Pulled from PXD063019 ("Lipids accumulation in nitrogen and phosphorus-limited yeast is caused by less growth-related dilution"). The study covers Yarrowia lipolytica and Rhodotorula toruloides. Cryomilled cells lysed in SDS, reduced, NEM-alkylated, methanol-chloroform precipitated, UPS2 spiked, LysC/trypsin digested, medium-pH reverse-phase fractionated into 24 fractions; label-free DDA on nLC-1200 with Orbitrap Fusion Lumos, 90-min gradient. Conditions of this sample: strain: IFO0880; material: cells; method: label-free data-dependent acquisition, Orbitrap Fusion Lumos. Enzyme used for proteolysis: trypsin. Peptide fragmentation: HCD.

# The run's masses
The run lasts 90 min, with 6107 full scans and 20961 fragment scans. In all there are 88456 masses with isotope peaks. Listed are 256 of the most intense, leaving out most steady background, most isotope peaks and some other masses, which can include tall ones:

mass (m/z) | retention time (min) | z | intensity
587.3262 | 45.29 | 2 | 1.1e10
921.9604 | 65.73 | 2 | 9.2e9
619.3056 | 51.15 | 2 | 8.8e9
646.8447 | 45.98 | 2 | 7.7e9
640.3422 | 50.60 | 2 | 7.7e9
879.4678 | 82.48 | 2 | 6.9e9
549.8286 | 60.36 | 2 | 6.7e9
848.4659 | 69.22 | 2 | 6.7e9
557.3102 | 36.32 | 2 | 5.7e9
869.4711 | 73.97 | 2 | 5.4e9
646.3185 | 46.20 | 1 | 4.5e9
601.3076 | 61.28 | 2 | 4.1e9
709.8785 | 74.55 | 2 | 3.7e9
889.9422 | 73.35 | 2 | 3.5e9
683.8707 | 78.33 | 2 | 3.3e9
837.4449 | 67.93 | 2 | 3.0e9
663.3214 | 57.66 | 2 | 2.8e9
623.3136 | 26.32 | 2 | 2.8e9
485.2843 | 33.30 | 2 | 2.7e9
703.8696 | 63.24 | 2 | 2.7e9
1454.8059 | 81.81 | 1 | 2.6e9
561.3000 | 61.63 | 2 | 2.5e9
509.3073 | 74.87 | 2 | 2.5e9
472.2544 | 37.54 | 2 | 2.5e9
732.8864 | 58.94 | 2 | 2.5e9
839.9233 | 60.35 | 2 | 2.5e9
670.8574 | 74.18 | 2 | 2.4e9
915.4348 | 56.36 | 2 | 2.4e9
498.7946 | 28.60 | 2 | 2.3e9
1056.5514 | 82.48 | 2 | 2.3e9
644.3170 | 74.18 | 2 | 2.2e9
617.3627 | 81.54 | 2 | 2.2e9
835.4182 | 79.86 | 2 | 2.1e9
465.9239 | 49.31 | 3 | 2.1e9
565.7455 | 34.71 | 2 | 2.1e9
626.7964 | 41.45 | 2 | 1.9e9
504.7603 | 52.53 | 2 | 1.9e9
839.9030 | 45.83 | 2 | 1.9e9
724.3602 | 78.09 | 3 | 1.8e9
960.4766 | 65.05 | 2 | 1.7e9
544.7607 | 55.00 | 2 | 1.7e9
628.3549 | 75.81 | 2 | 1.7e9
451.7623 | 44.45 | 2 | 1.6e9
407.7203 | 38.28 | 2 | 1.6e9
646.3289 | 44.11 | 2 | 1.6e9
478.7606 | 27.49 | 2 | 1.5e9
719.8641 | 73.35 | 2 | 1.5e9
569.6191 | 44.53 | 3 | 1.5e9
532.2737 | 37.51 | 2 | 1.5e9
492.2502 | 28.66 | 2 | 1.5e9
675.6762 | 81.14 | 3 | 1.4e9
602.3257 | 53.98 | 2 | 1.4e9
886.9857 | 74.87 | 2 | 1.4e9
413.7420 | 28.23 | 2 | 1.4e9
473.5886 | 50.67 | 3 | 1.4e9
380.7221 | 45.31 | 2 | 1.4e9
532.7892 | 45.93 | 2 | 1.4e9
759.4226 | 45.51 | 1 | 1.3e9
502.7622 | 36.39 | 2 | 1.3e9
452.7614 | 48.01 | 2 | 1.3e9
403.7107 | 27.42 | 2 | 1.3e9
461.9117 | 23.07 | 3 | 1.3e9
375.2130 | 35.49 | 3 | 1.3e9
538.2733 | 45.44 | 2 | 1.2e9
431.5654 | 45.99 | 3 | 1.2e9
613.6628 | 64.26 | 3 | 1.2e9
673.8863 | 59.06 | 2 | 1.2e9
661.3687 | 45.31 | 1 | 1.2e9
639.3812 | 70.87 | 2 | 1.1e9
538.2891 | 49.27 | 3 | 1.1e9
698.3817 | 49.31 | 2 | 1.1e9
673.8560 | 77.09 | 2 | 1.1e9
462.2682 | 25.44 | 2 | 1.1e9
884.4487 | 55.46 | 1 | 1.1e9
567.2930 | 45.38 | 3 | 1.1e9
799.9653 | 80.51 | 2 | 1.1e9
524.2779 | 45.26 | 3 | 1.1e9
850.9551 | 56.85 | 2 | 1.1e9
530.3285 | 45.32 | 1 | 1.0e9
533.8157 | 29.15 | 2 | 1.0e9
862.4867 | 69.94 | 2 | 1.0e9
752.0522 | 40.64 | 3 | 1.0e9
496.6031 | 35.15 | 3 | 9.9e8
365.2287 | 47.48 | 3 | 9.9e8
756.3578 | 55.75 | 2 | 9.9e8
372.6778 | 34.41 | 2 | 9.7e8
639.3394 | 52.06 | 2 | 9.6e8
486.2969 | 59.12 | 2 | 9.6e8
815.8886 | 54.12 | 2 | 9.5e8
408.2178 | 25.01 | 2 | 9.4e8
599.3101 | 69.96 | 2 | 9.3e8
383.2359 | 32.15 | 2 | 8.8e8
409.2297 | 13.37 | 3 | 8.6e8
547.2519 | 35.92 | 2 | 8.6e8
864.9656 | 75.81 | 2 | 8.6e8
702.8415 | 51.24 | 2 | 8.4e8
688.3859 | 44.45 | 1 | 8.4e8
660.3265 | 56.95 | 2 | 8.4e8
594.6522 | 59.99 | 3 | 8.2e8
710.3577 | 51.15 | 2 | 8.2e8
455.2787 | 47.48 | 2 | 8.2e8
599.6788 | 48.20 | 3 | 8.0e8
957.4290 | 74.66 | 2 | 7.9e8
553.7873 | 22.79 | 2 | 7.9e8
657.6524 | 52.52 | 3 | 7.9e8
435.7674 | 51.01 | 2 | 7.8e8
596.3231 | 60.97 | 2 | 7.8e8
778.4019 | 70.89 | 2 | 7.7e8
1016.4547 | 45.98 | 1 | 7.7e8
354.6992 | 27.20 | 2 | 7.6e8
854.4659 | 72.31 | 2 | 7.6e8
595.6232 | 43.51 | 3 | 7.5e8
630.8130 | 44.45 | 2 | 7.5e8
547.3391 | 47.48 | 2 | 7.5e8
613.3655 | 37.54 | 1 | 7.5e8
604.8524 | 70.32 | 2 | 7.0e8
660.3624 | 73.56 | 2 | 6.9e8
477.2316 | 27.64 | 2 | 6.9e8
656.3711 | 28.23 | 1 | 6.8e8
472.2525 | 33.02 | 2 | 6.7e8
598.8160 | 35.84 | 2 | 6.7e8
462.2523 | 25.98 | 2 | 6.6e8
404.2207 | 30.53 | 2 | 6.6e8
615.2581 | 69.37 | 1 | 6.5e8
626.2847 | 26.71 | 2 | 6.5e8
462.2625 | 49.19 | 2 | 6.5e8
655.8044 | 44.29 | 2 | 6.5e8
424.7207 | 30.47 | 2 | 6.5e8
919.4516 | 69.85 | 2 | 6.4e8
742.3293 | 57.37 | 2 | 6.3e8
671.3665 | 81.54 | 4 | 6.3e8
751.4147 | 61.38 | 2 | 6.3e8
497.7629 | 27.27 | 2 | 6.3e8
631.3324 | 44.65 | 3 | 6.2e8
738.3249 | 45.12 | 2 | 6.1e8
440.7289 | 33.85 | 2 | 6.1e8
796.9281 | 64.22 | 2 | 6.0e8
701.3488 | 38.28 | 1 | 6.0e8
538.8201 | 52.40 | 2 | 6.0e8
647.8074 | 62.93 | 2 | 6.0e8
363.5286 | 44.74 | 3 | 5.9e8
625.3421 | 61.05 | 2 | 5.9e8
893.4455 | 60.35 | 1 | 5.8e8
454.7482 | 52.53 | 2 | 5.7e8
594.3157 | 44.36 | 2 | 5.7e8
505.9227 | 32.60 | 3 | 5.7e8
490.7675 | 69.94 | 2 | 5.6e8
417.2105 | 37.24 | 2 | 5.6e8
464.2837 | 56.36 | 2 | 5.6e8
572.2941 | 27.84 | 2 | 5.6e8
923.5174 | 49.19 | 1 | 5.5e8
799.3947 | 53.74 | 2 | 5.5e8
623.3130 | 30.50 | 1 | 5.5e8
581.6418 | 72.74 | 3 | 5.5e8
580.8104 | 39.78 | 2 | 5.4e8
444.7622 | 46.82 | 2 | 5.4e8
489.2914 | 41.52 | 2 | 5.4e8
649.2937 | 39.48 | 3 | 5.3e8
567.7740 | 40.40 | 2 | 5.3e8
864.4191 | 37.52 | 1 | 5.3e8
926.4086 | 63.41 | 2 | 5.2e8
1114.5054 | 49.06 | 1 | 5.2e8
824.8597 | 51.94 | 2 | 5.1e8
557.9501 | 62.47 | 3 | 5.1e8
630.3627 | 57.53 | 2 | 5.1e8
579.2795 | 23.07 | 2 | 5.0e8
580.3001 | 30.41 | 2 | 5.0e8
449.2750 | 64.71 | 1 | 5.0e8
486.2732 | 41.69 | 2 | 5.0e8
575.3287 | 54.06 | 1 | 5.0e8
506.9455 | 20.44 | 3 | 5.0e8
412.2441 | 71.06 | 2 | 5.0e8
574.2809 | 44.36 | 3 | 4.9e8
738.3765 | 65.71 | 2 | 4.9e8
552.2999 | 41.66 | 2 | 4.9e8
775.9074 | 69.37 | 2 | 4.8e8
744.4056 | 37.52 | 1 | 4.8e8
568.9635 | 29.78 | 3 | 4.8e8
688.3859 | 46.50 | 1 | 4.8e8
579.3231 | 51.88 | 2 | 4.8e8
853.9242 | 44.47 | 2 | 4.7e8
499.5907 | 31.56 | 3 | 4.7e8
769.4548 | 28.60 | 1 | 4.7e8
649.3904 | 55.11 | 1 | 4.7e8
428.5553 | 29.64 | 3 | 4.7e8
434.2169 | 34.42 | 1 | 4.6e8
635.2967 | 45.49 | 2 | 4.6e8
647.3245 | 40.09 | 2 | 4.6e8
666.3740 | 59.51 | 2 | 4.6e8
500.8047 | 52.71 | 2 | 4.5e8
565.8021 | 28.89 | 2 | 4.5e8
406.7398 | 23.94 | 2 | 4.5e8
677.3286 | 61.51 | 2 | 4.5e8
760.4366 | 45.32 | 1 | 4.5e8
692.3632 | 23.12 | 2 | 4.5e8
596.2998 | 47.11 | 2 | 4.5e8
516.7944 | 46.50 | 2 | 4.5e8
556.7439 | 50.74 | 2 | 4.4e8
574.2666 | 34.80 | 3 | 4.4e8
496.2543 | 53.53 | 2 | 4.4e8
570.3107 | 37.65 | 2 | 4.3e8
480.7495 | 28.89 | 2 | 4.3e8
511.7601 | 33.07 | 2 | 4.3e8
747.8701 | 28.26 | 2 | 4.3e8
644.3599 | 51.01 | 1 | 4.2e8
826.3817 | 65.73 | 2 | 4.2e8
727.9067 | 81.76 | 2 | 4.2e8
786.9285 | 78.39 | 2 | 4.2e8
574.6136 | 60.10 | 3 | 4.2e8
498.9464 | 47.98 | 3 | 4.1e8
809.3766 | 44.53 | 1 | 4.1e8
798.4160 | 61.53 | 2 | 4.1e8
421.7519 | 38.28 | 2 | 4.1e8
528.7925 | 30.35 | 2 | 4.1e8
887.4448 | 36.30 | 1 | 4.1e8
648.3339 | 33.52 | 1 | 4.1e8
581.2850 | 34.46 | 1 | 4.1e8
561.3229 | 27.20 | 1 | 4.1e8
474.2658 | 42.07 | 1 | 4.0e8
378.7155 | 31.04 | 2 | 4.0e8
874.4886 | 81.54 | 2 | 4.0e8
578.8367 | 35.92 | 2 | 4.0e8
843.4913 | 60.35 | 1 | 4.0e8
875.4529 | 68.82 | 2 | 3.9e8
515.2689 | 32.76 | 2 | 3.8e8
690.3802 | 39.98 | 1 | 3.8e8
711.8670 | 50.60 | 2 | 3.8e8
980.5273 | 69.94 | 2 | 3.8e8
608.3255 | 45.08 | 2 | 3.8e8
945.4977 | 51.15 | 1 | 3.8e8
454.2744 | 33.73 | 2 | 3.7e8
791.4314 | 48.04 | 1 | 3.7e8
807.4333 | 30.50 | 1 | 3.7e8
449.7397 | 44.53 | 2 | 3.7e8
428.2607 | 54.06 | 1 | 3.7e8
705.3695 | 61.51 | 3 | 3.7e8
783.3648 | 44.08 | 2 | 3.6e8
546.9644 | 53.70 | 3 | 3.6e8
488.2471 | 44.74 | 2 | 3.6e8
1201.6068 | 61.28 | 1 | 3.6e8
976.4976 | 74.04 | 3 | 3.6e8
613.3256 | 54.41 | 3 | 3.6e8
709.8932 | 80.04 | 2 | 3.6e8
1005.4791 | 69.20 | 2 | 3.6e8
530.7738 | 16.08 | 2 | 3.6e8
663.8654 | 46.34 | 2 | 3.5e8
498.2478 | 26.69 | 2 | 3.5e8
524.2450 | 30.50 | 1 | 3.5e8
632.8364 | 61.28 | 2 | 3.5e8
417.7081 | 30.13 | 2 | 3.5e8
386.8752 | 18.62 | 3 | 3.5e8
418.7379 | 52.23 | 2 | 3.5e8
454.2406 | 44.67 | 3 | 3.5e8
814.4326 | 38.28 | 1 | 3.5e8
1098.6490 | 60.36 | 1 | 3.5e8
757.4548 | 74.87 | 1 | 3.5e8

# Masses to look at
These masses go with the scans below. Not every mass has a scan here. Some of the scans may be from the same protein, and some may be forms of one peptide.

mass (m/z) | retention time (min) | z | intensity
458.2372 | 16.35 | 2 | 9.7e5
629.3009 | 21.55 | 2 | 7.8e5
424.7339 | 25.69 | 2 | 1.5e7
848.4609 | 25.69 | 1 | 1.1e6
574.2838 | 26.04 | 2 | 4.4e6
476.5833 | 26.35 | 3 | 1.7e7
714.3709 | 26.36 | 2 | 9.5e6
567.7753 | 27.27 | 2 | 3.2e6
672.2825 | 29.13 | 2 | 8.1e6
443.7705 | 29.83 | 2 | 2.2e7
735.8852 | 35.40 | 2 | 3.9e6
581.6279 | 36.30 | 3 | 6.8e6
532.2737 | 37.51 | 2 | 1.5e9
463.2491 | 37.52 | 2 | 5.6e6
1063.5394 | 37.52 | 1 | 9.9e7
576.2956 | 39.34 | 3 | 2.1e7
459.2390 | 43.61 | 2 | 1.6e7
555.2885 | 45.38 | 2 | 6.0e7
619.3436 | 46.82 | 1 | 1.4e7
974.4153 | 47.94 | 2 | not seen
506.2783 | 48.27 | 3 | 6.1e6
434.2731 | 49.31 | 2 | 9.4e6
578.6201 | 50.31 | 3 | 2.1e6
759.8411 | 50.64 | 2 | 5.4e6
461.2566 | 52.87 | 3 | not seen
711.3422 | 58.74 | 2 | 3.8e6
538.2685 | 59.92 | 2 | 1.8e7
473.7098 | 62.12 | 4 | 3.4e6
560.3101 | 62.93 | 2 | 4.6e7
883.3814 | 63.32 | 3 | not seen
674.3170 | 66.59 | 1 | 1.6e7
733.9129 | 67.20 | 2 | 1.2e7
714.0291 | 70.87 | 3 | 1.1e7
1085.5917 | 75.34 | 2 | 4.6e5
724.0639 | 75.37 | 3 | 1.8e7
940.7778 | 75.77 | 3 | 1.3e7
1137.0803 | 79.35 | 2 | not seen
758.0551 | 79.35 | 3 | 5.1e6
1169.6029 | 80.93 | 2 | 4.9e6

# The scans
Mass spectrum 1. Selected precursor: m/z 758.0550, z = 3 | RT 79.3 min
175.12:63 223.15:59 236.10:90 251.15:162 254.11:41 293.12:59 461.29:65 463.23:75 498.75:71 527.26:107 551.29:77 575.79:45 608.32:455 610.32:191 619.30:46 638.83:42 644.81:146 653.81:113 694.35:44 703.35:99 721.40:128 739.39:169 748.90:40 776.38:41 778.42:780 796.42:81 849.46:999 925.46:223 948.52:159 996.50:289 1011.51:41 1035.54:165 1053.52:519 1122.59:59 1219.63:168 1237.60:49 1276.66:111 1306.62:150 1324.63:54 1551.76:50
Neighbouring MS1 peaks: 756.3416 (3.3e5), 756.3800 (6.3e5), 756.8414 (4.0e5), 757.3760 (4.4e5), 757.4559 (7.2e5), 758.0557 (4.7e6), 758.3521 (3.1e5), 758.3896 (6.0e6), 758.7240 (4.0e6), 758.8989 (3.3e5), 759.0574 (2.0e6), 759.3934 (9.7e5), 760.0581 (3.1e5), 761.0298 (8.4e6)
Labelled peaks:
y1: 175.12
y4: 551.29
y5: 608.32
y6: 721.40
y7: 778.42
y8: 849.46
y9: 948.52
y11: 1122.59
y12: 1219.63
y12^2: 610.32
y13: 1276.66
y13^2: 638.83
y20^2: 1011.51
b2: 251.15
b4: 461.29
b6: 739.39
b7: 796.42
b8: 925.46
b8^2: 463.23
b9: 996.50
b9^2: 498.75
b10: 1053.52
b10^2: 527.26
b11^2: 575.79
b12: 1237.60
b12^2: 619.30
b13: 1324.63
b16: 1551.76
b16^2: 776.38
b13-H2O: 1306.62
b13-H2O^2: 653.81
b14-H2O^2: 703.35
a2: 223.15
Sequences that fit:
#1 HLPLFMGEAGPSSVAGIGNYVR: 99%

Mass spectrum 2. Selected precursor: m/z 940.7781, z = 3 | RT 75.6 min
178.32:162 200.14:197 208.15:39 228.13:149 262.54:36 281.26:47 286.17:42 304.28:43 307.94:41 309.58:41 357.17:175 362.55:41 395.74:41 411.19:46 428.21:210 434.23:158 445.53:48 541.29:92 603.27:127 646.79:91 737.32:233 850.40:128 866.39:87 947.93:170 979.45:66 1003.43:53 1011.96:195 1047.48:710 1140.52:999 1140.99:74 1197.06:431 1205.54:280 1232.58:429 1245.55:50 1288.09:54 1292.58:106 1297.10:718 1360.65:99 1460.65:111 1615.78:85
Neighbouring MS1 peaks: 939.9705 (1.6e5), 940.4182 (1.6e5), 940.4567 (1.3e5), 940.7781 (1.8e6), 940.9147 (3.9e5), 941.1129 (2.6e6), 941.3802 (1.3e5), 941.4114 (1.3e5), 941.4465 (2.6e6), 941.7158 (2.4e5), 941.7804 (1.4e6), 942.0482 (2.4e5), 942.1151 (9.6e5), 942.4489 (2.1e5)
Labelled peaks:
y4: 434.23
y7: 737.32
y8: 850.40
y9: 979.45
y11: 1205.54
y11^2: 603.27
y12: 1292.58
y12^2: 646.79
y14: 1460.65
y16^2: 866.39
y17^2: 947.93
y18^2: 1011.96
y19^2: 1047.48
y20^2: 1140.52
y21^2: 1197.06
y22^2: 1232.58
y23^2: 1297.10
b2: 228.13
b3: 357.17
b4: 428.21
b5: 541.29
b11: 1360.65
b14: 1615.78
y18-NH3^2: 1003.43
y23-H2O^2: 1288.09
b4-NH3: 411.19
a2: 200.14
Sequences that fit:
#1 NLEALWAQYRDPASPEEIGMDGTTR: 99%

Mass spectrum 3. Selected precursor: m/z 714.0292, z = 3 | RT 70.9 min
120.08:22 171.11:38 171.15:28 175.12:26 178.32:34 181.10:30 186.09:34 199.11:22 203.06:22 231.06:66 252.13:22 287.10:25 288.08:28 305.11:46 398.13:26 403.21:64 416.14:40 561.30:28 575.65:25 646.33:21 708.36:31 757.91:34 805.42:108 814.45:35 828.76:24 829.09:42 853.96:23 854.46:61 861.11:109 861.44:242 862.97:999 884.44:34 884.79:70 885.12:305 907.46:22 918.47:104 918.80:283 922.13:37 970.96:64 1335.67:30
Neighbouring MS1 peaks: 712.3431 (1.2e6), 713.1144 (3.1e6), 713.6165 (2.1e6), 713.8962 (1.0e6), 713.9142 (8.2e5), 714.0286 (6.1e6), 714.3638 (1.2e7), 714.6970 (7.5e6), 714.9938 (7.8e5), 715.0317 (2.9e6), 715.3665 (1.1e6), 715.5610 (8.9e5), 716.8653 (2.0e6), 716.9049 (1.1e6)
Labelled peaks:
y1: 175.12
y5: 561.30
y6: 708.36
y7: 805.42
y7^2: 403.21
y14^2: 757.91
y15^2: 814.45
y16^2: 862.97
b2: 231.06
b3: 288.08
b4: 416.14
b13: 1335.67
y16-H2O^2: 853.96
y16-NH3^2: 854.46
b4-H2O: 398.13
a2: 203.06
internal AV: 171.11
internal GQ: 186.09
immonium F: 120.08
Sequences that fit:
#1 DDGQPLARPAVTNPFASLDR: 90%

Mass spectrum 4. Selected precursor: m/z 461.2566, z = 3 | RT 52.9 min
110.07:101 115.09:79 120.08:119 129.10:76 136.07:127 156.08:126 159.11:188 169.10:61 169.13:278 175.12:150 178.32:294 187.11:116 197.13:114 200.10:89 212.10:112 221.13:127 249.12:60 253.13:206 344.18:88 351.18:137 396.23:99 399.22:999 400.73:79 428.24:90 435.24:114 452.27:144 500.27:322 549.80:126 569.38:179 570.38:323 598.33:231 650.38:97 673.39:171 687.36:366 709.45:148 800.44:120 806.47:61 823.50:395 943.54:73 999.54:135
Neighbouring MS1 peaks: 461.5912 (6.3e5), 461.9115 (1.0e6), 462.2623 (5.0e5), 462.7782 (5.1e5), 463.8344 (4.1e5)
Labelled peaks:
y1: 156.08
y2: 253.13
y6: 687.36
y6^2: 344.18
y7: 800.44
y7^2: 400.73
y9: 999.54
y9^2: 500.27
y10^2: 549.80
y11^2: 598.33
y11^3: 399.22
y12^3: 428.24
b2: 187.11
b2-H2O: 169.10
a2: 159.11
internal PVAQ: 396.23
internal LPSH: 435.24
immonium H: 110.07
Sequences that fit:
#1 VSPVAQLPSHLPH: 99%

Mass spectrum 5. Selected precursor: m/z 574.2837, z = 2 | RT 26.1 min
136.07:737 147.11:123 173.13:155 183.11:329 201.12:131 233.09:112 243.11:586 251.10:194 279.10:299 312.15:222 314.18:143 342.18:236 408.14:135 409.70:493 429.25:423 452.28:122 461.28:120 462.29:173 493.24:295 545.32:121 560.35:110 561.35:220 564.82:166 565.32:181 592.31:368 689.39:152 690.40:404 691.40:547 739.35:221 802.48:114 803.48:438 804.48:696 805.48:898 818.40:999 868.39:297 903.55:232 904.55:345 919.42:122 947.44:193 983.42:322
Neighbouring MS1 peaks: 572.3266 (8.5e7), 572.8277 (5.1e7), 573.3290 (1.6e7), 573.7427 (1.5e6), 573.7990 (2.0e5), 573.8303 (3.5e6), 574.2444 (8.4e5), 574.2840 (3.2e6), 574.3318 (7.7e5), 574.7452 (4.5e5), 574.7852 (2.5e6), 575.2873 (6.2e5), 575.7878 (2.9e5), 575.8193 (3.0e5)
Labelled peaks:
y1: 147.11
y4: 429.25
y5: 592.31
y7: 818.40
y7^2: 409.70
y8: 947.44
b2: 201.12
y3-H2O: 314.18
b2-H2O: 183.11
b3-H2O: 312.15
a2: 173.13
immonium Y: 136.07
Sequences that fit:
#1 VTEPEYPQGK: 99%

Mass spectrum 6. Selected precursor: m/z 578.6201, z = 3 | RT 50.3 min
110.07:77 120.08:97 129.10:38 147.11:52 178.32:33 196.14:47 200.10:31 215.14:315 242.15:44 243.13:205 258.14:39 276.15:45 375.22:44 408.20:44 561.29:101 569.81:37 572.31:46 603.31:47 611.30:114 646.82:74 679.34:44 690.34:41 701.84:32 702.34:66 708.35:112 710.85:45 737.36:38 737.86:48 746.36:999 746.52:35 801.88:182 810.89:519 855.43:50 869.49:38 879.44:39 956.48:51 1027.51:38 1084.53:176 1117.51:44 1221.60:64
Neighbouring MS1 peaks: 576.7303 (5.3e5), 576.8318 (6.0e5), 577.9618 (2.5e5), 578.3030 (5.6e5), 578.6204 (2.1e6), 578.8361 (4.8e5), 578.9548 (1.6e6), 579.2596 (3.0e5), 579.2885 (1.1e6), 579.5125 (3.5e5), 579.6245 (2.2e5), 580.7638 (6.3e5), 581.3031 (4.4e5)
Labelled peaks:
y1: 147.11
y2: 276.15
y3: 375.22
y5: 561.29
y6: 708.35
y7: 855.43
y8: 956.48
y9: 1027.51
y10: 1084.53
y11: 1221.60
y11^2: 611.30
y12^2: 646.82
y13^2: 710.85
y14^2: 746.36
y15^2: 810.89
b2: 243.13
b9: 879.44
y1-H2O: 129.10
y2-H2O: 258.14
y6-H2O: 690.34
y13-H2O^2: 701.84
y13-NH3^2: 702.34
y14-H2O^2: 737.36
y14-NH3^2: 737.86
y15-H2O^2: 801.88
a2: 215.14
internal AQ: 200.10
internal AQAH: 408.20
immonium H: 110.07
immonium F: 120.08
Sequences that fit:
#1 LEAQAHGATFFGEVEK: 99%

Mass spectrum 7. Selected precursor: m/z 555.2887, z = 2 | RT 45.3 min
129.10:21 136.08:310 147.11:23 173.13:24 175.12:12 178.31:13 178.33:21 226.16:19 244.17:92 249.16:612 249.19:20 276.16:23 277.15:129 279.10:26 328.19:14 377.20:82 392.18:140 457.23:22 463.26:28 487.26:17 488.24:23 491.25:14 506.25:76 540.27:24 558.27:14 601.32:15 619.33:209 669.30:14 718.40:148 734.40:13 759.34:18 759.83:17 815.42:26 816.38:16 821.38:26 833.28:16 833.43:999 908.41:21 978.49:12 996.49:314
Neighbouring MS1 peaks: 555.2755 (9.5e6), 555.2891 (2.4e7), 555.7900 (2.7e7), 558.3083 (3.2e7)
Labelled peaks:
y1: 147.11
y2: 276.16
y3: 377.20
y4: 506.25
y5: 619.33
y6: 718.40
y7: 833.43
y8: 996.49
b2: 277.15
b3: 392.18
b4: 491.25
y1-H2O: 129.10
y4-H2O: 488.24
y5-H2O: 601.32
y7-H2O: 815.42
y8-H2O: 978.49
a2: 249.16
a4: 463.26
internal YD: 279.10
internal DVI: 328.19
internal DVIE: 457.23
immonium Y: 136.08
Sequences that fit:
#1 LYDVIETEK: 99%

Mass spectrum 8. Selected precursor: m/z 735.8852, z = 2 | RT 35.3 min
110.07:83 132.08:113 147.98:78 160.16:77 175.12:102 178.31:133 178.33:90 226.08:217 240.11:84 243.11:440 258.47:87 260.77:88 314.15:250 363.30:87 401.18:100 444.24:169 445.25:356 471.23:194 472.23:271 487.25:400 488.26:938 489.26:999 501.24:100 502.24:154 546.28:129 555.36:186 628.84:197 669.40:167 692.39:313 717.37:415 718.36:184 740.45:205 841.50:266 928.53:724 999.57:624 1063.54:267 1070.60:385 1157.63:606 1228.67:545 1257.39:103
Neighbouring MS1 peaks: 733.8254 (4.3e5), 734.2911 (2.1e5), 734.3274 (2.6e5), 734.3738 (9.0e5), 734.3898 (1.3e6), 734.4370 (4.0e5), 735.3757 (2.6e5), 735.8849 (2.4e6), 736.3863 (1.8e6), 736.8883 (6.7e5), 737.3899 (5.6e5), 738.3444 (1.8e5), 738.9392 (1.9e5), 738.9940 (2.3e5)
Labelled peaks:
y1: 175.12
y5: 555.36
y6: 669.40
y7: 740.45
y8: 841.50
y9: 928.53
y10: 999.57
y11: 1070.60
y12: 1157.63
y13: 1228.67
b2: 243.11
b3: 314.15
b4: 401.18
b2-NH3: 226.08
Sequences that fit:
#1 NQASAASTANPAVLR: 99%

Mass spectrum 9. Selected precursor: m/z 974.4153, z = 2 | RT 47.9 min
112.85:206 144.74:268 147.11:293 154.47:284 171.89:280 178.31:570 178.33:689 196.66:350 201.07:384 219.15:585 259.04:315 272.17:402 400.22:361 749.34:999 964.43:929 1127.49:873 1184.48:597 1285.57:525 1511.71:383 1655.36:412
Labelled peaks:
y1: 147.11
y7: 749.34
y10: 964.43
y11: 1127.49
y12: 1184.48
y13: 1285.57
a2: 219.15
Sequences that fit:
#1 VFC[+125.0477]STTGYGGTPDTDSSK: 90%

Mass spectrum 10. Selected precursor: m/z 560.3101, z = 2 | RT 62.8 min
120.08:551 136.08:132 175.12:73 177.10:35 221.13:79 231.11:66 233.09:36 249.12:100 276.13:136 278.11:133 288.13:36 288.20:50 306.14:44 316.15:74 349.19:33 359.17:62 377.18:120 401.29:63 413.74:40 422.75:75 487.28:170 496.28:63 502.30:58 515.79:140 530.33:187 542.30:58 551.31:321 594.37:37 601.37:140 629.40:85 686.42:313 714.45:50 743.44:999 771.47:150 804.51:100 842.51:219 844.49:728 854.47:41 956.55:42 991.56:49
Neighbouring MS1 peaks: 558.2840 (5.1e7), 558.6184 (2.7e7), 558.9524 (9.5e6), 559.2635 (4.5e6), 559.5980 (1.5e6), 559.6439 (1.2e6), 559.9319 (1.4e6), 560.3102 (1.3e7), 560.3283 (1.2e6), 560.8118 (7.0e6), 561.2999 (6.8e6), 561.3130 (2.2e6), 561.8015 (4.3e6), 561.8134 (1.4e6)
Labelled peaks:
y1: 175.12
y2: 288.20
y3: 401.29
y4: 530.33
y5: 629.40
y6: 686.42
y7: 743.44
y8: 844.49
y8^2: 422.75
y9: 991.56
y9^2: 496.28
b3: 276.13
b4: 377.18
y8-H2O^2: 413.74
y9-H2O^2: 487.28
y10-H2O^2: 515.79
b4-H2O: 359.17
a4: 349.19
p-H2O^2: 551.31
internal FT-CO: 221.13
internal FT-H2O: 231.11
internal FT: 249.12
internal GFT-H2O: 288.13
internal GFT: 306.14
immonium F: 120.08
Sequences that fit:
#1 AGFTGGVELLR: 99%

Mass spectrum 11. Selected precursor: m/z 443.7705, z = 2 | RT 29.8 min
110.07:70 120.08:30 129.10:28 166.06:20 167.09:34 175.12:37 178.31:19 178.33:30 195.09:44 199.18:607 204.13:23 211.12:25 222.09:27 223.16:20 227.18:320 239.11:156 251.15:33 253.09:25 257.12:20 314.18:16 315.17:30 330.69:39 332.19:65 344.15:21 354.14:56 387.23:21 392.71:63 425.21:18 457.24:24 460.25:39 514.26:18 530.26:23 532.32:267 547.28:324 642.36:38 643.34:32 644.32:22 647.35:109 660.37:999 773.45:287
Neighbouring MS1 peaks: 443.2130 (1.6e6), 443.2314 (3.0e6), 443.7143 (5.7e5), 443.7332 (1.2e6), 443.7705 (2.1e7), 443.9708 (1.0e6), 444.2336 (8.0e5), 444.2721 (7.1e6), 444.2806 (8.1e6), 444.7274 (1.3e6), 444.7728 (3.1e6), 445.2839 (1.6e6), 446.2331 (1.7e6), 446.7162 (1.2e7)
Labelled peaks:
y2: 204.13
y3: 332.19
y4: 460.25
y5: 547.28
y6: 660.37
y6^2: 330.69
y7: 773.45
y7^2: 387.23
b2: 227.18
y1-H2O: 129.10
y3-H2O: 314.18
y3-NH3: 315.17
y5-NH3: 530.26
y6-H2O: 642.36
y6-NH3: 643.34
a2: 199.18
internal QQ: 257.12
internal SQQ: 344.15
internal LSQQ: 457.24
Sequences that fit:
#1 ILLSQQGK: 99%

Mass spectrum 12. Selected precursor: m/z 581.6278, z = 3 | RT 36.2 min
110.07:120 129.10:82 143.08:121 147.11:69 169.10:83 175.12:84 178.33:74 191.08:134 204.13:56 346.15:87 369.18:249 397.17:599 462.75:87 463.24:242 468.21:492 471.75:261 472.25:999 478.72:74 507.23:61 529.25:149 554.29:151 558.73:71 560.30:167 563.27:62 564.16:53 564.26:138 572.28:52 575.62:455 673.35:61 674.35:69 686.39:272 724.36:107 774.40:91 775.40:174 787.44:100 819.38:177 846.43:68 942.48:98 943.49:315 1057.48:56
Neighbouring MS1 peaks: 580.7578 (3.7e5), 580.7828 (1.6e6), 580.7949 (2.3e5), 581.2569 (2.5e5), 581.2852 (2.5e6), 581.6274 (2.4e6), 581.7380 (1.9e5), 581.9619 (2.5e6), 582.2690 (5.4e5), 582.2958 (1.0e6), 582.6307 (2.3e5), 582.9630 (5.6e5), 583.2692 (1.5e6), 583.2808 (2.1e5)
Labelled peaks:
y1: 147.11
y6: 686.39
y7: 787.44
y8^2: 462.75
b7: 819.38
b8^2: 478.72
b9: 1057.48
b9^2: 529.25
y1-H2O: 129.10
b13-H2O^2: 724.36
p-CH4SO^3: 560.30
p-H2O^3: 575.62
immonium H: 110.07
Sequences that fit:
#1 M[+15.9949]RPSPYAHTPPLTMK: 90%

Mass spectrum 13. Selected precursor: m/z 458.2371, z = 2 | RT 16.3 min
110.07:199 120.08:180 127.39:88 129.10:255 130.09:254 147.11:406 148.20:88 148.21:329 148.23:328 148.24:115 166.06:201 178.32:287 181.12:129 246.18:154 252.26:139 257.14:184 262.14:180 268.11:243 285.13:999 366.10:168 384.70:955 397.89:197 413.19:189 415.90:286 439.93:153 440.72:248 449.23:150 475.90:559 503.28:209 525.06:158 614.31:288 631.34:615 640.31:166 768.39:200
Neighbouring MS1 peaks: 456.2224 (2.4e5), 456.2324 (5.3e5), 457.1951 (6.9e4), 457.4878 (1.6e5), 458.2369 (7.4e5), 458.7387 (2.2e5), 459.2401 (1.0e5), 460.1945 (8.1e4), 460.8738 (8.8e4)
Labelled peaks:
y1: 147.11
y2: 262.14
y5: 503.28
y6: 631.34
y7: 768.39
y7^2: 384.70
b2: 285.13
b3: 413.19
y1-H2O: 129.10
y1-NH3: 130.09
y6-NH3: 614.31
a2: 257.14
p-H2O^2: 449.23
immonium H: 110.07
immonium F: 120.08
Sequences that fit:
#1 FHQGALDK: 99%

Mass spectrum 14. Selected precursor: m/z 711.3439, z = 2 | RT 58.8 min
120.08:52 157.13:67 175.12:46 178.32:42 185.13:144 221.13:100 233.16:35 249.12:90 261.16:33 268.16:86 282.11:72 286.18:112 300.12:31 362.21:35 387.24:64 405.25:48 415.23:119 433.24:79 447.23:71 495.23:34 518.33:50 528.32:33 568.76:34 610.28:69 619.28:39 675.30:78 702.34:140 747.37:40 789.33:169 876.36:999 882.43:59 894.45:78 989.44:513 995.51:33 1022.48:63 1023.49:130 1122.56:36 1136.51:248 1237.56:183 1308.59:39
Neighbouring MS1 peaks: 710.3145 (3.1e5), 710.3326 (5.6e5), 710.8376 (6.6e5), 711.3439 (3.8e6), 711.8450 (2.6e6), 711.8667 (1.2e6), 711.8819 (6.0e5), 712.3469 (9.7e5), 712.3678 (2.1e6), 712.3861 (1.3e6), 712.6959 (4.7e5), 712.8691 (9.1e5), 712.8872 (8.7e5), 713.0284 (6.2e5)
Labelled peaks:
y1: 175.12
y5: 447.23
y7: 789.33
y8: 876.36
y9: 989.44
y9^2: 495.23
y10: 1136.51
y10^2: 568.76
y11: 1237.56
y11^2: 619.28
y12: 1308.59
b2: 185.13
b3: 286.18
b4: 433.24
y11-H2O^2: 610.28
b3-H2O: 268.16
b4-H2O: 415.23
b5-H2O: 528.32
a2: 157.13
a4: 405.25
p-H2O^2: 702.34
internal TF-CO: 221.13
internal FI-CO: 233.16
internal TF: 249.12
internal FI: 261.16
internal TFI: 362.21
immonium F: 120.08
Sequences that fit:
#1 LATFISNC[+125.0477]GGGTR: 99%

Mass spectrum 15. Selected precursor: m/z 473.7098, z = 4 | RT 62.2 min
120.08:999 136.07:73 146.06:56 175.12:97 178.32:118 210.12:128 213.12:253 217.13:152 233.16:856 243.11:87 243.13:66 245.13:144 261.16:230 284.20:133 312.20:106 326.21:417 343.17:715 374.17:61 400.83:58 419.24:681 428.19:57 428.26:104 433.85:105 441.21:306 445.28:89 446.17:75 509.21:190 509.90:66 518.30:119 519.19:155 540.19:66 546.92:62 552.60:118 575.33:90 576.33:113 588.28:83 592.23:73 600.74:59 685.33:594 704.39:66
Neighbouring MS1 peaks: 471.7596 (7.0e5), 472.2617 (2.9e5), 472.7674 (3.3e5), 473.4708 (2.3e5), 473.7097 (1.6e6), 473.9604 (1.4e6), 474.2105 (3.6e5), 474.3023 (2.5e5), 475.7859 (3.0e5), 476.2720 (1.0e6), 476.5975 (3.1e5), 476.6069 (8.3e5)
Labelled peaks: none
Sequences that fit: unknown

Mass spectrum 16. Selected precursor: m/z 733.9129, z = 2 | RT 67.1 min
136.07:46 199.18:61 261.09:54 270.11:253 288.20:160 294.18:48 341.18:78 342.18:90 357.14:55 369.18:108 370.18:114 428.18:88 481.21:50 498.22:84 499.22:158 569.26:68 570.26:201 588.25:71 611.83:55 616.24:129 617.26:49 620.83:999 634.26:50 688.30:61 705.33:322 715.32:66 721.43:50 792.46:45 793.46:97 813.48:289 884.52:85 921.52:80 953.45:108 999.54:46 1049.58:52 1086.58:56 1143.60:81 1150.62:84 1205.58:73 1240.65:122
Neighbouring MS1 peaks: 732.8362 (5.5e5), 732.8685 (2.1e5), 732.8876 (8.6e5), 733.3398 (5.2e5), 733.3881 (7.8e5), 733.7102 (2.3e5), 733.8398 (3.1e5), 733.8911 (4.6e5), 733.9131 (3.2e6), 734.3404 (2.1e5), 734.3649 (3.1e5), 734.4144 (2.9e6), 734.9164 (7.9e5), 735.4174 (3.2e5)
Labelled peaks:
y2: 288.20
y7: 813.48
y8: 884.52
y9: 999.54
y10: 1086.58
y11: 1143.60
y12: 1240.65
y12^2: 620.83
y12-H2O^2: 611.83
a2: 199.18
internal PGSD: 357.14
internal PGSDA: 428.18
Sequences that fit:
#1 LLPGSDAPVITDIR: 99%

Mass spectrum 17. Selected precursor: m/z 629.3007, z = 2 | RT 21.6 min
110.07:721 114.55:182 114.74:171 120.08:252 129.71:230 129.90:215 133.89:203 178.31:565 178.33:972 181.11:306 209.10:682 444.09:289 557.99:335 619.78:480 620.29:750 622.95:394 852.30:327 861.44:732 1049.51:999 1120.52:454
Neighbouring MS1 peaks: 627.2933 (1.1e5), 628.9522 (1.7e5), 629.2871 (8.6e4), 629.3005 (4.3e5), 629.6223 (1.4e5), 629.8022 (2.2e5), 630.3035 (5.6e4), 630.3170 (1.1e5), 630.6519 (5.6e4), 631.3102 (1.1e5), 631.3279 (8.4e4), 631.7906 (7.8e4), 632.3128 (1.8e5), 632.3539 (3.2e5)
Labelled peaks:
y8: 861.44
y10: 1049.51
y11: 1120.52
b2: 209.10
a2: 181.11
p-H2O^2: 620.29
immonium H: 110.07
Sequences that fit:
#1 HASTTSAPGSWR: 90%

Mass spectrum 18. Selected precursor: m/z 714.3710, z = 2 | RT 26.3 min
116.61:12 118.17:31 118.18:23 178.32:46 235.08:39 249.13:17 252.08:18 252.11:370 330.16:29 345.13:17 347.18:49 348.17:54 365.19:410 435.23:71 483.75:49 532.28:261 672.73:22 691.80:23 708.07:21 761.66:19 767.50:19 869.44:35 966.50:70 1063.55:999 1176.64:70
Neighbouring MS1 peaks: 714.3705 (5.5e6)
Labelled peaks:
y9: 869.44
y9^2: 435.23
y10: 966.50
y10^2: 483.75
y11: 1063.55
y11^2: 532.28
y12: 1176.64
b2: 252.11
b3: 365.19
b2-NH3: 235.08
b3-H2O: 347.18
b3-NH3: 348.17
Sequences that fit:
#1 NHLPPPPSSSAAPR: 90%

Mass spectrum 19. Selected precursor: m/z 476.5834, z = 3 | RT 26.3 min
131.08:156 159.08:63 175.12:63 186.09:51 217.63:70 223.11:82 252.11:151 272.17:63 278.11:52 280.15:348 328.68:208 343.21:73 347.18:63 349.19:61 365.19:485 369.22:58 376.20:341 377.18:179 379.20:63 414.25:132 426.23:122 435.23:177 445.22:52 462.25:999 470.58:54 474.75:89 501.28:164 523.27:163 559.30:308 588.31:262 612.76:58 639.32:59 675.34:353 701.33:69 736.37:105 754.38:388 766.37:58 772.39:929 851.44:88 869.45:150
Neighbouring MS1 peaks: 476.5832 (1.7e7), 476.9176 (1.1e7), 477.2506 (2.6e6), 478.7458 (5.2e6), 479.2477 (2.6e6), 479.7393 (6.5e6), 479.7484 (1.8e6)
Same neutral mass as scan 18, at another charge and at about the same time. Recurring here: that scan's b2, b3, y9 and y9^2.
Labelled peaks:
y1: 175.12
y2: 272.17
y3: 343.21
y4: 414.25
y5: 501.28
y6: 588.31
y7: 675.34
y8: 772.39
y9: 869.45
y9^2: 435.23
b2: 252.11
b3: 365.19
b4: 462.25
b5: 559.30
b5^2: 280.15
b6^2: 328.68
y8-H2O: 754.38
y9-H2O: 851.44
y10-H2O^2: 474.75
y11-H2O^2: 523.27
b3-H2O: 347.18
b4-NH3: 445.22
b6-NH3: 639.32
b7-NH3: 736.37
p-H2O^3: 470.58
internal SA-CO: 131.08
internal SA: 159.08
internal PPPS: 379.20
Sequences that fit:
#1 NHLPPPPSSSAAPR: 99%

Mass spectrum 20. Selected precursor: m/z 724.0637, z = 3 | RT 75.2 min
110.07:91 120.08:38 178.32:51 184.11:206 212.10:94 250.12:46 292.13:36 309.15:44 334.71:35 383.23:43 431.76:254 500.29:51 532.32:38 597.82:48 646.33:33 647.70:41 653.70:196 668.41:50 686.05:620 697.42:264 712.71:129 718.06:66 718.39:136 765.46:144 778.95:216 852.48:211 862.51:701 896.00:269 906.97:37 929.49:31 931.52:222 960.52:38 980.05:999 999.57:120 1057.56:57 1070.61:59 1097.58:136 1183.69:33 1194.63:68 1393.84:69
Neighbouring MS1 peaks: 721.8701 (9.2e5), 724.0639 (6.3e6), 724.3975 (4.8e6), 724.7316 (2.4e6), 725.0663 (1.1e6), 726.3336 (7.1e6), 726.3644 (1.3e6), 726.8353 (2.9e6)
Labelled peaks:
y6: 668.41
y6^2: 334.71
y7: 765.46
y7^2: 383.23
y8: 862.51
y8^2: 431.76
y9: 999.57
y9^2: 500.29
y10: 1070.61
y11: 1183.69
y13: 1393.84
y13^2: 697.42
y14^2: 778.95
y15^2: 852.48
y16^2: 896.00
y17^2: 931.52
y18^2: 980.05
y18^3: 653.70
y19^3: 686.05
b2: 212.10
b3: 309.15
b3-NH3: 292.13
b12-NH3^2: 646.33
a2: 184.11
p-H2O^3: 718.06
p-NH3^3: 718.39
internal PILAH: 532.32
immonium H: 110.07
immonium F: 120.08
Sequences that fit:
#1 NPPASFYPILAHPPPPSLVR: 99%

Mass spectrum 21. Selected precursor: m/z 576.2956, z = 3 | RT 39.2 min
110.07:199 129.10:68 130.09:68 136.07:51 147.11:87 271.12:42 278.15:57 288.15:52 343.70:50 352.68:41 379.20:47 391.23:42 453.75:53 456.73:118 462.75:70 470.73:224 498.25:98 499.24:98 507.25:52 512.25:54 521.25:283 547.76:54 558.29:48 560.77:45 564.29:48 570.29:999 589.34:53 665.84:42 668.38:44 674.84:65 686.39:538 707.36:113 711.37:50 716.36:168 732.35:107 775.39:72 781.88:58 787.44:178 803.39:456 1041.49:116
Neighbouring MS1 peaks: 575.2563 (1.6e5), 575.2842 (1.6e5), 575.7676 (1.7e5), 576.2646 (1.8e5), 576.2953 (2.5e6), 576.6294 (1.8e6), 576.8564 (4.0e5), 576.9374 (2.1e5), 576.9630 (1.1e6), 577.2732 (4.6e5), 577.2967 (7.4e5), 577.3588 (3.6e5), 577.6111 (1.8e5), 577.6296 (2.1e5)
Relative to scan 12, the neutral mass is about 16.00 Da lighter. The peaks in common include scan 12's y1, y6, y7 and y8^2. Moved by the same mass, divided by the ion's charge: scan 12's b7 to 803.39, b8^2 to 470.73, b9 to 1041.49, b9^2 to 521.25.
Labelled peaks:
y1: 147.11
y2: 278.15
y3: 379.20
y5: 589.34
y6: 686.39
y6^2: 343.70
y7: 787.44
y8^2: 462.75
b2: 288.15
b6: 732.35
b7: 803.39
b8^2: 470.73
b9: 1041.49
b9^2: 521.25
b12^2: 674.84
y1-H2O: 129.10
y1-NH3: 130.09
y6-H2O: 668.38
y8-H2O^2: 453.75
y13-H2O^2: 711.37
b2-NH3: 271.12
b9-H2O^2: 512.25
b10-H2O^2: 560.77
b12-H2O^2: 665.84
b13-H2O^2: 716.36
b14-H2O^2: 781.88
a7: 775.39
p-H2O^3: 570.29
immonium H: 110.07
immonium Y: 136.07
Sequences that fit:
#1 MRPSPYAHTPPLTMK: 99%

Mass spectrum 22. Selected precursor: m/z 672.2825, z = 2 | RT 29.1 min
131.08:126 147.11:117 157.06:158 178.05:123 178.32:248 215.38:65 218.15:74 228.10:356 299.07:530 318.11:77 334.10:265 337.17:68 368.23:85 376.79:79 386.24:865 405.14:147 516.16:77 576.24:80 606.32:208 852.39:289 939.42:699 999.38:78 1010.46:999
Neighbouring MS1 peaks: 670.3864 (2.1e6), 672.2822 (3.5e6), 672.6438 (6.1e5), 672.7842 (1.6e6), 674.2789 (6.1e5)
Labelled peaks: none
Sequences that fit: no peptide assigned

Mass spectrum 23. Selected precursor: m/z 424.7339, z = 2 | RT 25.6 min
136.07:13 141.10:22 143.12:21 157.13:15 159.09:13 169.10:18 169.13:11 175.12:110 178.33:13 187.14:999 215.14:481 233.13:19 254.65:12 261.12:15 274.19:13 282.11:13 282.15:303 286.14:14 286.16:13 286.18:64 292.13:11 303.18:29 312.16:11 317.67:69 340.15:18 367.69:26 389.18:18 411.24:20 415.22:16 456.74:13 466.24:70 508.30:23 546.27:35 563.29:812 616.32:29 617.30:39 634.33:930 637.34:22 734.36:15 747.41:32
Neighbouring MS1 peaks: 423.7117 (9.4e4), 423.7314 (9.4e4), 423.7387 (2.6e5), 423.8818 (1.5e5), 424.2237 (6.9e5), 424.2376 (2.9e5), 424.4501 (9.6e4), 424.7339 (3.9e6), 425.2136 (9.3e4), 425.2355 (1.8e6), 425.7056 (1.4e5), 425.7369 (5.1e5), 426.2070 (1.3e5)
Labelled peaks:
y1: 175.12
y2: 303.18
y3: 466.24
y4: 563.29
y4^2: 282.15
y5: 634.33
y5^2: 317.67
y6: 747.41
b2: 215.14
b3: 286.18
y4-NH3: 546.27
y5-NH3: 617.30
a2: 187.14
internal AP-CO: 141.10
internal AP: 169.10
internal PY-CO: 233.13
internal PY: 261.12
internal YQ: 292.13
internal PYQ: 389.18
immonium Y: 136.07
Sequences that fit:
#1 TLAPYQR: 99%

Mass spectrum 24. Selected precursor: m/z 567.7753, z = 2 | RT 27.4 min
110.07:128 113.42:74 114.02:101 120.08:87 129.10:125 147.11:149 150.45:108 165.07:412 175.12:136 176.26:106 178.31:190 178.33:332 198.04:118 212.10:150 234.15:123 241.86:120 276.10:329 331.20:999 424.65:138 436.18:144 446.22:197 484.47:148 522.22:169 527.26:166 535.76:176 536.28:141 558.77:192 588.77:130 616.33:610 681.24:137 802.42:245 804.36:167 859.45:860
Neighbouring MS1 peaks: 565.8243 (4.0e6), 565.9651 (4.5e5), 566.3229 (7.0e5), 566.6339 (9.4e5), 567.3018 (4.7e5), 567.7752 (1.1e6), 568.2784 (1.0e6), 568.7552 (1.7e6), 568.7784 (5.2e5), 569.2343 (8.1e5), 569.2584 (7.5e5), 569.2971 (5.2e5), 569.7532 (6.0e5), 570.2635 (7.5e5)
Labelled peaks:
y1: 147.11
y2: 234.15
y3: 331.20
y4: 446.22
y6: 616.33
y8: 802.42
y9: 859.45
b2: 276.10
b8: 804.36
y1-H2O: 129.10
b2-CH4SO: 212.10
p-H2O^2: 558.77
Sequences that fit:
#1 M[+15.9949]QGSVGLDPSK: 99%

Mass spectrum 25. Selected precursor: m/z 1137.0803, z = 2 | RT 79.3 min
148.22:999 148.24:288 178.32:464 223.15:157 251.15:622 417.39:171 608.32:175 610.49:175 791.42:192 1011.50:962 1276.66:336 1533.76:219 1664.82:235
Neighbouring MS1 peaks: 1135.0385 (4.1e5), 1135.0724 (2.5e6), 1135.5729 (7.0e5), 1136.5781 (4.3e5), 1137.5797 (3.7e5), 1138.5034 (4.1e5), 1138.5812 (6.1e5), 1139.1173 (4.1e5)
Labelled peaks:
y5: 608.32
y13: 1276.66
y16: 1533.76
y20^2: 1011.50
b2: 251.15
b17: 1664.82
a2: 223.15
Sequences that fit:
#1 HLPLFMGEAGPSSVAGIGNYVR at M+1: 60%
#2 something else: 40%

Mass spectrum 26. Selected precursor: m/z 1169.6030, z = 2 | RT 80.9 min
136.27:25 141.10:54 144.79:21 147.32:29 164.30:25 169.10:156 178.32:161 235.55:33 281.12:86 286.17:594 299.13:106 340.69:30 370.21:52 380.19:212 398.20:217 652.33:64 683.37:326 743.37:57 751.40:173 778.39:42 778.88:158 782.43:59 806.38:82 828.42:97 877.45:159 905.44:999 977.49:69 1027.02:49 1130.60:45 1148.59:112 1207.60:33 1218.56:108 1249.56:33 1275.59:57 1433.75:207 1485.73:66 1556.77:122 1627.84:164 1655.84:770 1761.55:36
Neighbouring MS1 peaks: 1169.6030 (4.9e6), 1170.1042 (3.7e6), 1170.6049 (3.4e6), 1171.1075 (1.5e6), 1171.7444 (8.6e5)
Labelled peaks:
y3: 286.17
y7: 683.37
y8: 782.43
y15: 1433.75
b7: 806.38
b8: 905.44
b11: 1218.56
b12: 1275.59
b14: 1485.73
b14^2: 743.37
b15: 1556.77
b15^2: 778.88
b16: 1655.84
b16^2: 828.42
b19^2: 977.49
b20^2: 1027.02
a7: 778.39
a8: 877.45
a16: 1627.84
internal PA-CO: 141.10
internal PA: 169.10
internal PNS-H2O: 281.12
internal PNS: 299.13
internal VPNS: 398.20
Sequences that fit:
#1 RDSYGNLVPSEGPLAVPNSVPAV: 90%

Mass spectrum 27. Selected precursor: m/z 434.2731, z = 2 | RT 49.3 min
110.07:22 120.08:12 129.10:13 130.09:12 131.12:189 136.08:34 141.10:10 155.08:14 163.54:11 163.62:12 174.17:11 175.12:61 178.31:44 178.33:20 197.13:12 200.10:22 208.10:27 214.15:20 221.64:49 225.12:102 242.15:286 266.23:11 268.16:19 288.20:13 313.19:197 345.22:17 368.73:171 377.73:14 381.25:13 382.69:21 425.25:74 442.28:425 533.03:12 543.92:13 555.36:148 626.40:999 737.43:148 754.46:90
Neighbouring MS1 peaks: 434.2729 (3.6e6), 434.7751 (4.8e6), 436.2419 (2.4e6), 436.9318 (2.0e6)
Labelled peaks:
y1: 175.12
y2: 288.20
y3: 345.22
y4: 442.28
y4^2: 221.64
y5: 555.36
y6: 626.40
y7: 754.46
y7^2: 377.73
b2: 242.15
b3: 313.19
y4-NH3: 425.25
y7-NH3: 737.43
b2-NH3: 225.12
a2: 214.15
internal PG: 155.08
internal QA: 200.10
internal LPG: 268.16
internal LPGI: 381.25
Sequences that fit:
#1 LQALPGIR: 99%

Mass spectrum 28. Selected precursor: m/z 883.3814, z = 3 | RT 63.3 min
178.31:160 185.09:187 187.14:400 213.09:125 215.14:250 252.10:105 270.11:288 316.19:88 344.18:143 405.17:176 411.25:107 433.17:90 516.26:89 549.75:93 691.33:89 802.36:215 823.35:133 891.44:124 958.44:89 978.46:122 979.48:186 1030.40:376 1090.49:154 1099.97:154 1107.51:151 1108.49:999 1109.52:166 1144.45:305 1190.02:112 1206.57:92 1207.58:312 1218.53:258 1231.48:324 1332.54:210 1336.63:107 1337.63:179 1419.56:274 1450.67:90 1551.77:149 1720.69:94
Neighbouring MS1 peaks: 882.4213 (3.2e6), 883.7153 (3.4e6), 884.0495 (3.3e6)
Labelled peaks:
y3: 516.26
y6: 802.36
y7: 1030.40
y8: 1144.45
y9: 1231.48
y10: 1332.54
y11: 1419.56
y19^2: 1108.49
y20^2: 1190.02
y21^2: 1218.53
b2: 213.09
b3: 270.11
b4: 433.17
y19-NH3^2: 1099.97
b3-H2O: 252.10
b11-H2O^2: 549.75
a2: 185.09
a4: 405.17
internal TL-CO: 187.14
internal TL: 215.14
Sequences that fit:
#1 DPGYSTLGHSTLSTSNC[+125.0477]GNDC[+125.0477]LR: 99%

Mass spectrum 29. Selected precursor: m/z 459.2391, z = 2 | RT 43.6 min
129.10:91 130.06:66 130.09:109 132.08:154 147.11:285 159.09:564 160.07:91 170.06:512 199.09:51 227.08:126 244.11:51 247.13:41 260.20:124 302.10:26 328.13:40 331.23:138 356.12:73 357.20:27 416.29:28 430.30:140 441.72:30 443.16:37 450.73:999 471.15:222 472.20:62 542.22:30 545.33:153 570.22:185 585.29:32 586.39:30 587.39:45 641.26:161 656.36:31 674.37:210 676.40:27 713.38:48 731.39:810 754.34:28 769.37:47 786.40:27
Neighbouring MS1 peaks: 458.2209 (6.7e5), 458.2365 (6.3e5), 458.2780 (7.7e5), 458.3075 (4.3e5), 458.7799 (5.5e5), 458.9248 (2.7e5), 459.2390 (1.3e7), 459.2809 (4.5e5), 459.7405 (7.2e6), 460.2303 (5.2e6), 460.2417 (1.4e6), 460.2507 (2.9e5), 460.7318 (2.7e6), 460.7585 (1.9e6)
Labelled peaks:
y1: 147.11
y2: 260.20
y3: 331.23
y4: 430.30
y5: 545.33
y6: 674.37
y7: 731.39
b2: 244.11
y1-H2O: 129.10
y1-NH3: 130.09
y6-H2O: 656.36
y7-H2O: 713.38
y7-H2O^2: 357.20
p-NH3^2: 450.73
internal GED: 302.10
immonium W: 159.09
Sequences that fit:
#1 WGEDVAIK: 99%

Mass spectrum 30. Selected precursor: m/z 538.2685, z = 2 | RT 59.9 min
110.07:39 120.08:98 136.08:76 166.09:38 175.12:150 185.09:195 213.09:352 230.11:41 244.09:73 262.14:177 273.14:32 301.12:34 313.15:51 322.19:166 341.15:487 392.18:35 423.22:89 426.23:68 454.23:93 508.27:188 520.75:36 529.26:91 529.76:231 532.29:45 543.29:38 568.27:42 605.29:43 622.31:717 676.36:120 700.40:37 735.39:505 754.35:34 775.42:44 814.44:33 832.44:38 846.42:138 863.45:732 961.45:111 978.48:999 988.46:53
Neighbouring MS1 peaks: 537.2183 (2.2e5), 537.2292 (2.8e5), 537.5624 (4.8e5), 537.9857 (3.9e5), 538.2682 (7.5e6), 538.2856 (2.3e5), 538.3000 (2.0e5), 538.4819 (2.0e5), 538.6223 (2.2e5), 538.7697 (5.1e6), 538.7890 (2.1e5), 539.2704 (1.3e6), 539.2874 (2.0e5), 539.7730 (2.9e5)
Labelled peaks:
y1: 175.12
y2: 322.19
y3: 508.27
y4: 622.31
y5: 735.39
y6: 863.45
y7: 978.48
b2: 213.09
b3: 341.15
b4: 454.23
b5: 568.27
b6: 754.35
y4-NH3: 605.29
y6-NH3: 846.42
y7-NH3: 961.45
a2: 185.09
a3: 313.15
a4: 426.23
p-H2O^2: 529.26
p-NH3^2: 529.76
internal DQ: 244.09
immonium F: 120.08
Sequences that fit:
#1 PDQINWFR: 99%

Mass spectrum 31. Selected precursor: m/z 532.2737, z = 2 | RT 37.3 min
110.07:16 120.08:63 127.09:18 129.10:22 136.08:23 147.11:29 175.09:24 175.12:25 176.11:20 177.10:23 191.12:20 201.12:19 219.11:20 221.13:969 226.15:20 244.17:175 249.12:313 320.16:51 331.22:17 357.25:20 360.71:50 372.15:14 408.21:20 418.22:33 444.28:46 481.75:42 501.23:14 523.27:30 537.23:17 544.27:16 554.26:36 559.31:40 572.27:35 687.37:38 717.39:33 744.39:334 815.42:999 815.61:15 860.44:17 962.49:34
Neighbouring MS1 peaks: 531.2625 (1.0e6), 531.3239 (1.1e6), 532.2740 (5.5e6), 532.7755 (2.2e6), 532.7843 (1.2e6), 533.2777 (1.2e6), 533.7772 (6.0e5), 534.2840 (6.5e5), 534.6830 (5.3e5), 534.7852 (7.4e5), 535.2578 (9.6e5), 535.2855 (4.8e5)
Labelled peaks:
y1: 147.11
y2: 244.17
y3: 357.25
y4: 444.28
y5: 559.31
y6: 687.37
y7: 744.39
y8: 815.42
y8^2: 408.21
y9: 962.49
y9^2: 481.75
b2: 249.12
b3: 320.16
y1-H2O: 129.10
y2-H2O: 226.15
a2: 221.13
p-H2O^2: 523.27
internal FA-CO: 191.12
internal SL: 201.12
internal FA: 219.11
internal AGQD: 372.15
immonium F: 120.08
Sequences that fit:
#1 TFAGQDSLPK: 99%

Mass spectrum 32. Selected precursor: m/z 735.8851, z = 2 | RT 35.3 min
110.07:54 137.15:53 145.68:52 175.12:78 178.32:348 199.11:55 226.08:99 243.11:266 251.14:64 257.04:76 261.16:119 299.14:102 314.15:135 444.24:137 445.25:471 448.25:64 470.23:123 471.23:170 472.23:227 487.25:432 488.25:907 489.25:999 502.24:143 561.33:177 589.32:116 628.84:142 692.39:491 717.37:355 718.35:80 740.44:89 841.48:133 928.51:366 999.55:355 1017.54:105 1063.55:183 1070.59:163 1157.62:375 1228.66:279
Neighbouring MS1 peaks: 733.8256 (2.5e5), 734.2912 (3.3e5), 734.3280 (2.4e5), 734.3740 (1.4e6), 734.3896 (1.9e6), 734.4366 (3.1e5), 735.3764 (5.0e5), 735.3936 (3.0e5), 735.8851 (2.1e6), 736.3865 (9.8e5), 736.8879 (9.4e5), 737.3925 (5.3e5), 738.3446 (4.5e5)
Same precursor as scan 8 and at about the same time. The peaks in common include that scan's y1, y7, y8, y9, y10, y11, y12 and y13.
Labelled peaks:
y1: 175.12
y7: 740.44
y8: 841.48
y9: 928.51
y10: 999.55
y11: 1070.59
y12: 1157.62
y13: 1228.66
b2: 243.11
b3: 314.15
b2-NH3: 226.08
Sequences that fit:
#1 NQASAASTANPAVLR: 99%

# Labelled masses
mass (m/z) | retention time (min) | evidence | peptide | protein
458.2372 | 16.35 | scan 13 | FHQGALDK | non-specific serine/threonine protein kinase (A0A0K3CNL3)
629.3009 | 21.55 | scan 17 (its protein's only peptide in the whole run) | HASTTSAPGSWR | Uncharacterized protein (A0A0K3CGW0) (rests on one peptide)
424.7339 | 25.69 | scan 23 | TLAPYQR | Fucosyltransferase (A0A0K3CQ40)
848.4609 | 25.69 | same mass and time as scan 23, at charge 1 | TLAPYQR | Fucosyltransferase (A0A0K3CQ40)
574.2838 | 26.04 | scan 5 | VTEPEYPQGK | Small ribosomal subunit protein mS23 (A0A0K3CA25)
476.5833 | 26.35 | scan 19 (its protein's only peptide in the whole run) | NHLPPPPSSSAAPR | non-specific serine/threonine protein kinase (A0A0K3CLW8) (rests on one peptide)
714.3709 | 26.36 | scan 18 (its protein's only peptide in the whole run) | NHLPPPPSSSAAPR | non-specific serine/threonine protein kinase (A0A0K3CLW8) (rests on one peptide)
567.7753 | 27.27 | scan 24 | M[+15.9949]QGSVGLDPSK | Proteophosphoglycan ppg4 (A0A2T0AH28)
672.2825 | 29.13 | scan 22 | unknown | -
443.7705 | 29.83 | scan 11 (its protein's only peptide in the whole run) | ILLSQQGK | BY PROTMAP: gi|647396817|emb|CDR39393.1| RHTO0S04e04698g1_1 [Rhodosporidium toruloides] (A0A0K3CJ41) (rests on one peptide)
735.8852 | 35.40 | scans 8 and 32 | NQASAASTANPAVLR | Defective in cullin neddylation protein (A0A0K3CPU2)
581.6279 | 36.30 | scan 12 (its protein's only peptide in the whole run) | M[+15.9949]RPSPYAHTPPLTMK | Nucleotide-diphospho-sugar transferase domain-containing protein (A0A2S9ZYA6) (rests on one peptide)
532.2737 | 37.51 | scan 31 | TFAGQDSLPK | RHTO0S18e01684g1_1 (A0A061BN77)
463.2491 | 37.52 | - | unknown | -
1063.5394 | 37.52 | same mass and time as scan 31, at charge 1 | TFAGQDSLPK | RHTO0S18e01684g1_1 (A0A061BN77)
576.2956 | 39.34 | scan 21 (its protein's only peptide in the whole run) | MRPSPYAHTPPLTMK | Nucleotide-diphospho-sugar transferase domain-containing protein (A0A2S9ZYA6) (rests on one peptide)
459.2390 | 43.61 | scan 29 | WGEDVAIK | non-specific serine/threonine protein kinase (A0A0K3CNL3)
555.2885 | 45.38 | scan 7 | LYDVIETEK | non-specific serine/threonine protein kinase (A0A0K3CNL3)
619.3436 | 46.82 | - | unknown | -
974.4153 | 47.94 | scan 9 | VFC[+125.0477]STTGYGGTPDTDSSK | RHTO0S04e07778g1_1 (A0A061AWA5)
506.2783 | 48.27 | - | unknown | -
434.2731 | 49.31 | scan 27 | LQALPGIR | Proteophosphoglycan ppg4 (A0A2T0AH28)
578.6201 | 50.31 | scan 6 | LEAQAHGATFFGEVEK | Small ribosomal subunit protein mS23 (A0A0K3CA25)
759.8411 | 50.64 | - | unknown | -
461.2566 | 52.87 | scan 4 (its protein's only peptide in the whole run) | VSPVAQLPSHLPH | DHS-like NAD/FAD-binding domain-containing protein (A0A2T0A638) (rests on one peptide)
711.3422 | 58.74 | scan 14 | LATFISNC[+125.0477]GGGTR | Fucosyltransferase (A0A0K3CQ40)
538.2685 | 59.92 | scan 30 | PDQINWFR | Calcineurin-like phosphoesterase domain-containing protein (A0A2T0A3W2)
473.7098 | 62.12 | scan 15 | unknown | -
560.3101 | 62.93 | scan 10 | AGFTGGVELLR | Small ribosomal subunit protein mS23 (A0A0K3CA25)
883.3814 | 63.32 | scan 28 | DPGYSTLGHSTLSTSNC[+125.0477]GNDC[+125.0477]LR | RHTO0S18e01684g1_1 (A0A061BN77)
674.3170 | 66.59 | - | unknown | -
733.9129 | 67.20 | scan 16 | LLPGSDAPVITDIR | Calcineurin-like phosphoesterase domain-containing protein (A0A2T0A3W2)
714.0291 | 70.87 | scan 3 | DDGQPLARPAVTNPFASLDR | Fucosyltransferase (A0A0K3CQ40)
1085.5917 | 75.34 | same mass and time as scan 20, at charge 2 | NPPASFYPILAHPPPPSLVR | Small ribosomal subunit protein mS23 (A0A0K3CA25)
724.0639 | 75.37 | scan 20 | NPPASFYPILAHPPPPSLVR | Small ribosomal subunit protein mS23 (A0A0K3CA25)
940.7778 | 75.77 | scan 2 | NLEALWAQYRDPASPEEIGMDGTTR | Defective in cullin neddylation protein (A0A0K3CPU2)
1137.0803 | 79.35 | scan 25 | HLPLFMGEAGPSSVAGIGNYVR at M+1 (uncertain) | Calcineurin-like phosphoesterase domain-containing protein (A0A2T0A3W2), if the peptide is right
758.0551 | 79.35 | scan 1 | HLPLFMGEAGPSSVAGIGNYVR | Calcineurin-like phosphoesterase domain-containing protein (A0A2T0A3W2)
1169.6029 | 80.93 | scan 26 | RDSYGNLVPSEGPLAVPNSVPAV | RHTO0S04e07778g1_1 (A0A061AWA5)

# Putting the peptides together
- Scans 1, 16 and 30: 3 peptides of Calcineurin-like phosphoesterase domain-containing protein (AAT19DRAFT_16631, A0A2T0A3W2). These scans cover residues 167-180, 431-452 and 494-501 of its 845 residues. Scan 25 may belong here too.
- Scans 2, 8 and 32: 2 peptides of Defective in cullin neddylation protein (FGENESH: predicted gene_13.166, A0A0K3CPU2). These scans cover residues 71-110 of its 280 residues.
- Scans 3, 14 and 23: 3 peptides of Fucosyltransferase (FGENESH: predicted gene_14.193, A0A0K3CQ40). These scans cover residues 384-403, 578-584 and 679-691 of its 883 residues.
- Scans 5, 6, 10 and 20: 4 peptides of Small ribosomal subunit protein mS23 (FGENESH: predicted gene_2.537, A0A0K3CA25). These scans cover residues 26-45, 155-164, 223-238 and 312-322 of its 338 residues.
- Scans 7, 13 and 29: 3 peptides of non-specific serine/threonine protein kinase (FGENESH: predicted gene_13.264, A0A0K3CNL3). These scans cover residues 268-275, 309-317 and 1306-1313 of its 1521 residues.
- Scans 9 and 26: 2 peptides of RHTO0S04e07778g1_1 (RHTO0S_04e07778g, A0A061AWA5). These scans cover residues 106-123 and 255-277 of its 277 residues.
- Scans 24 and 27: 2 peptides of Proteophosphoglycan ppg4 (AAT19DRAFT_8374, A0A2T0AH28). These scans cover residues 253-260 and 1341-1351 of its 1352 residues.
- Scans 28 and 31: 2 peptides of RHTO0S18e01684g1_1 (RHTO0S_18e01684g, A0A061BN77). These scans cover residues 24-33 and 596-618 of its 754 residues.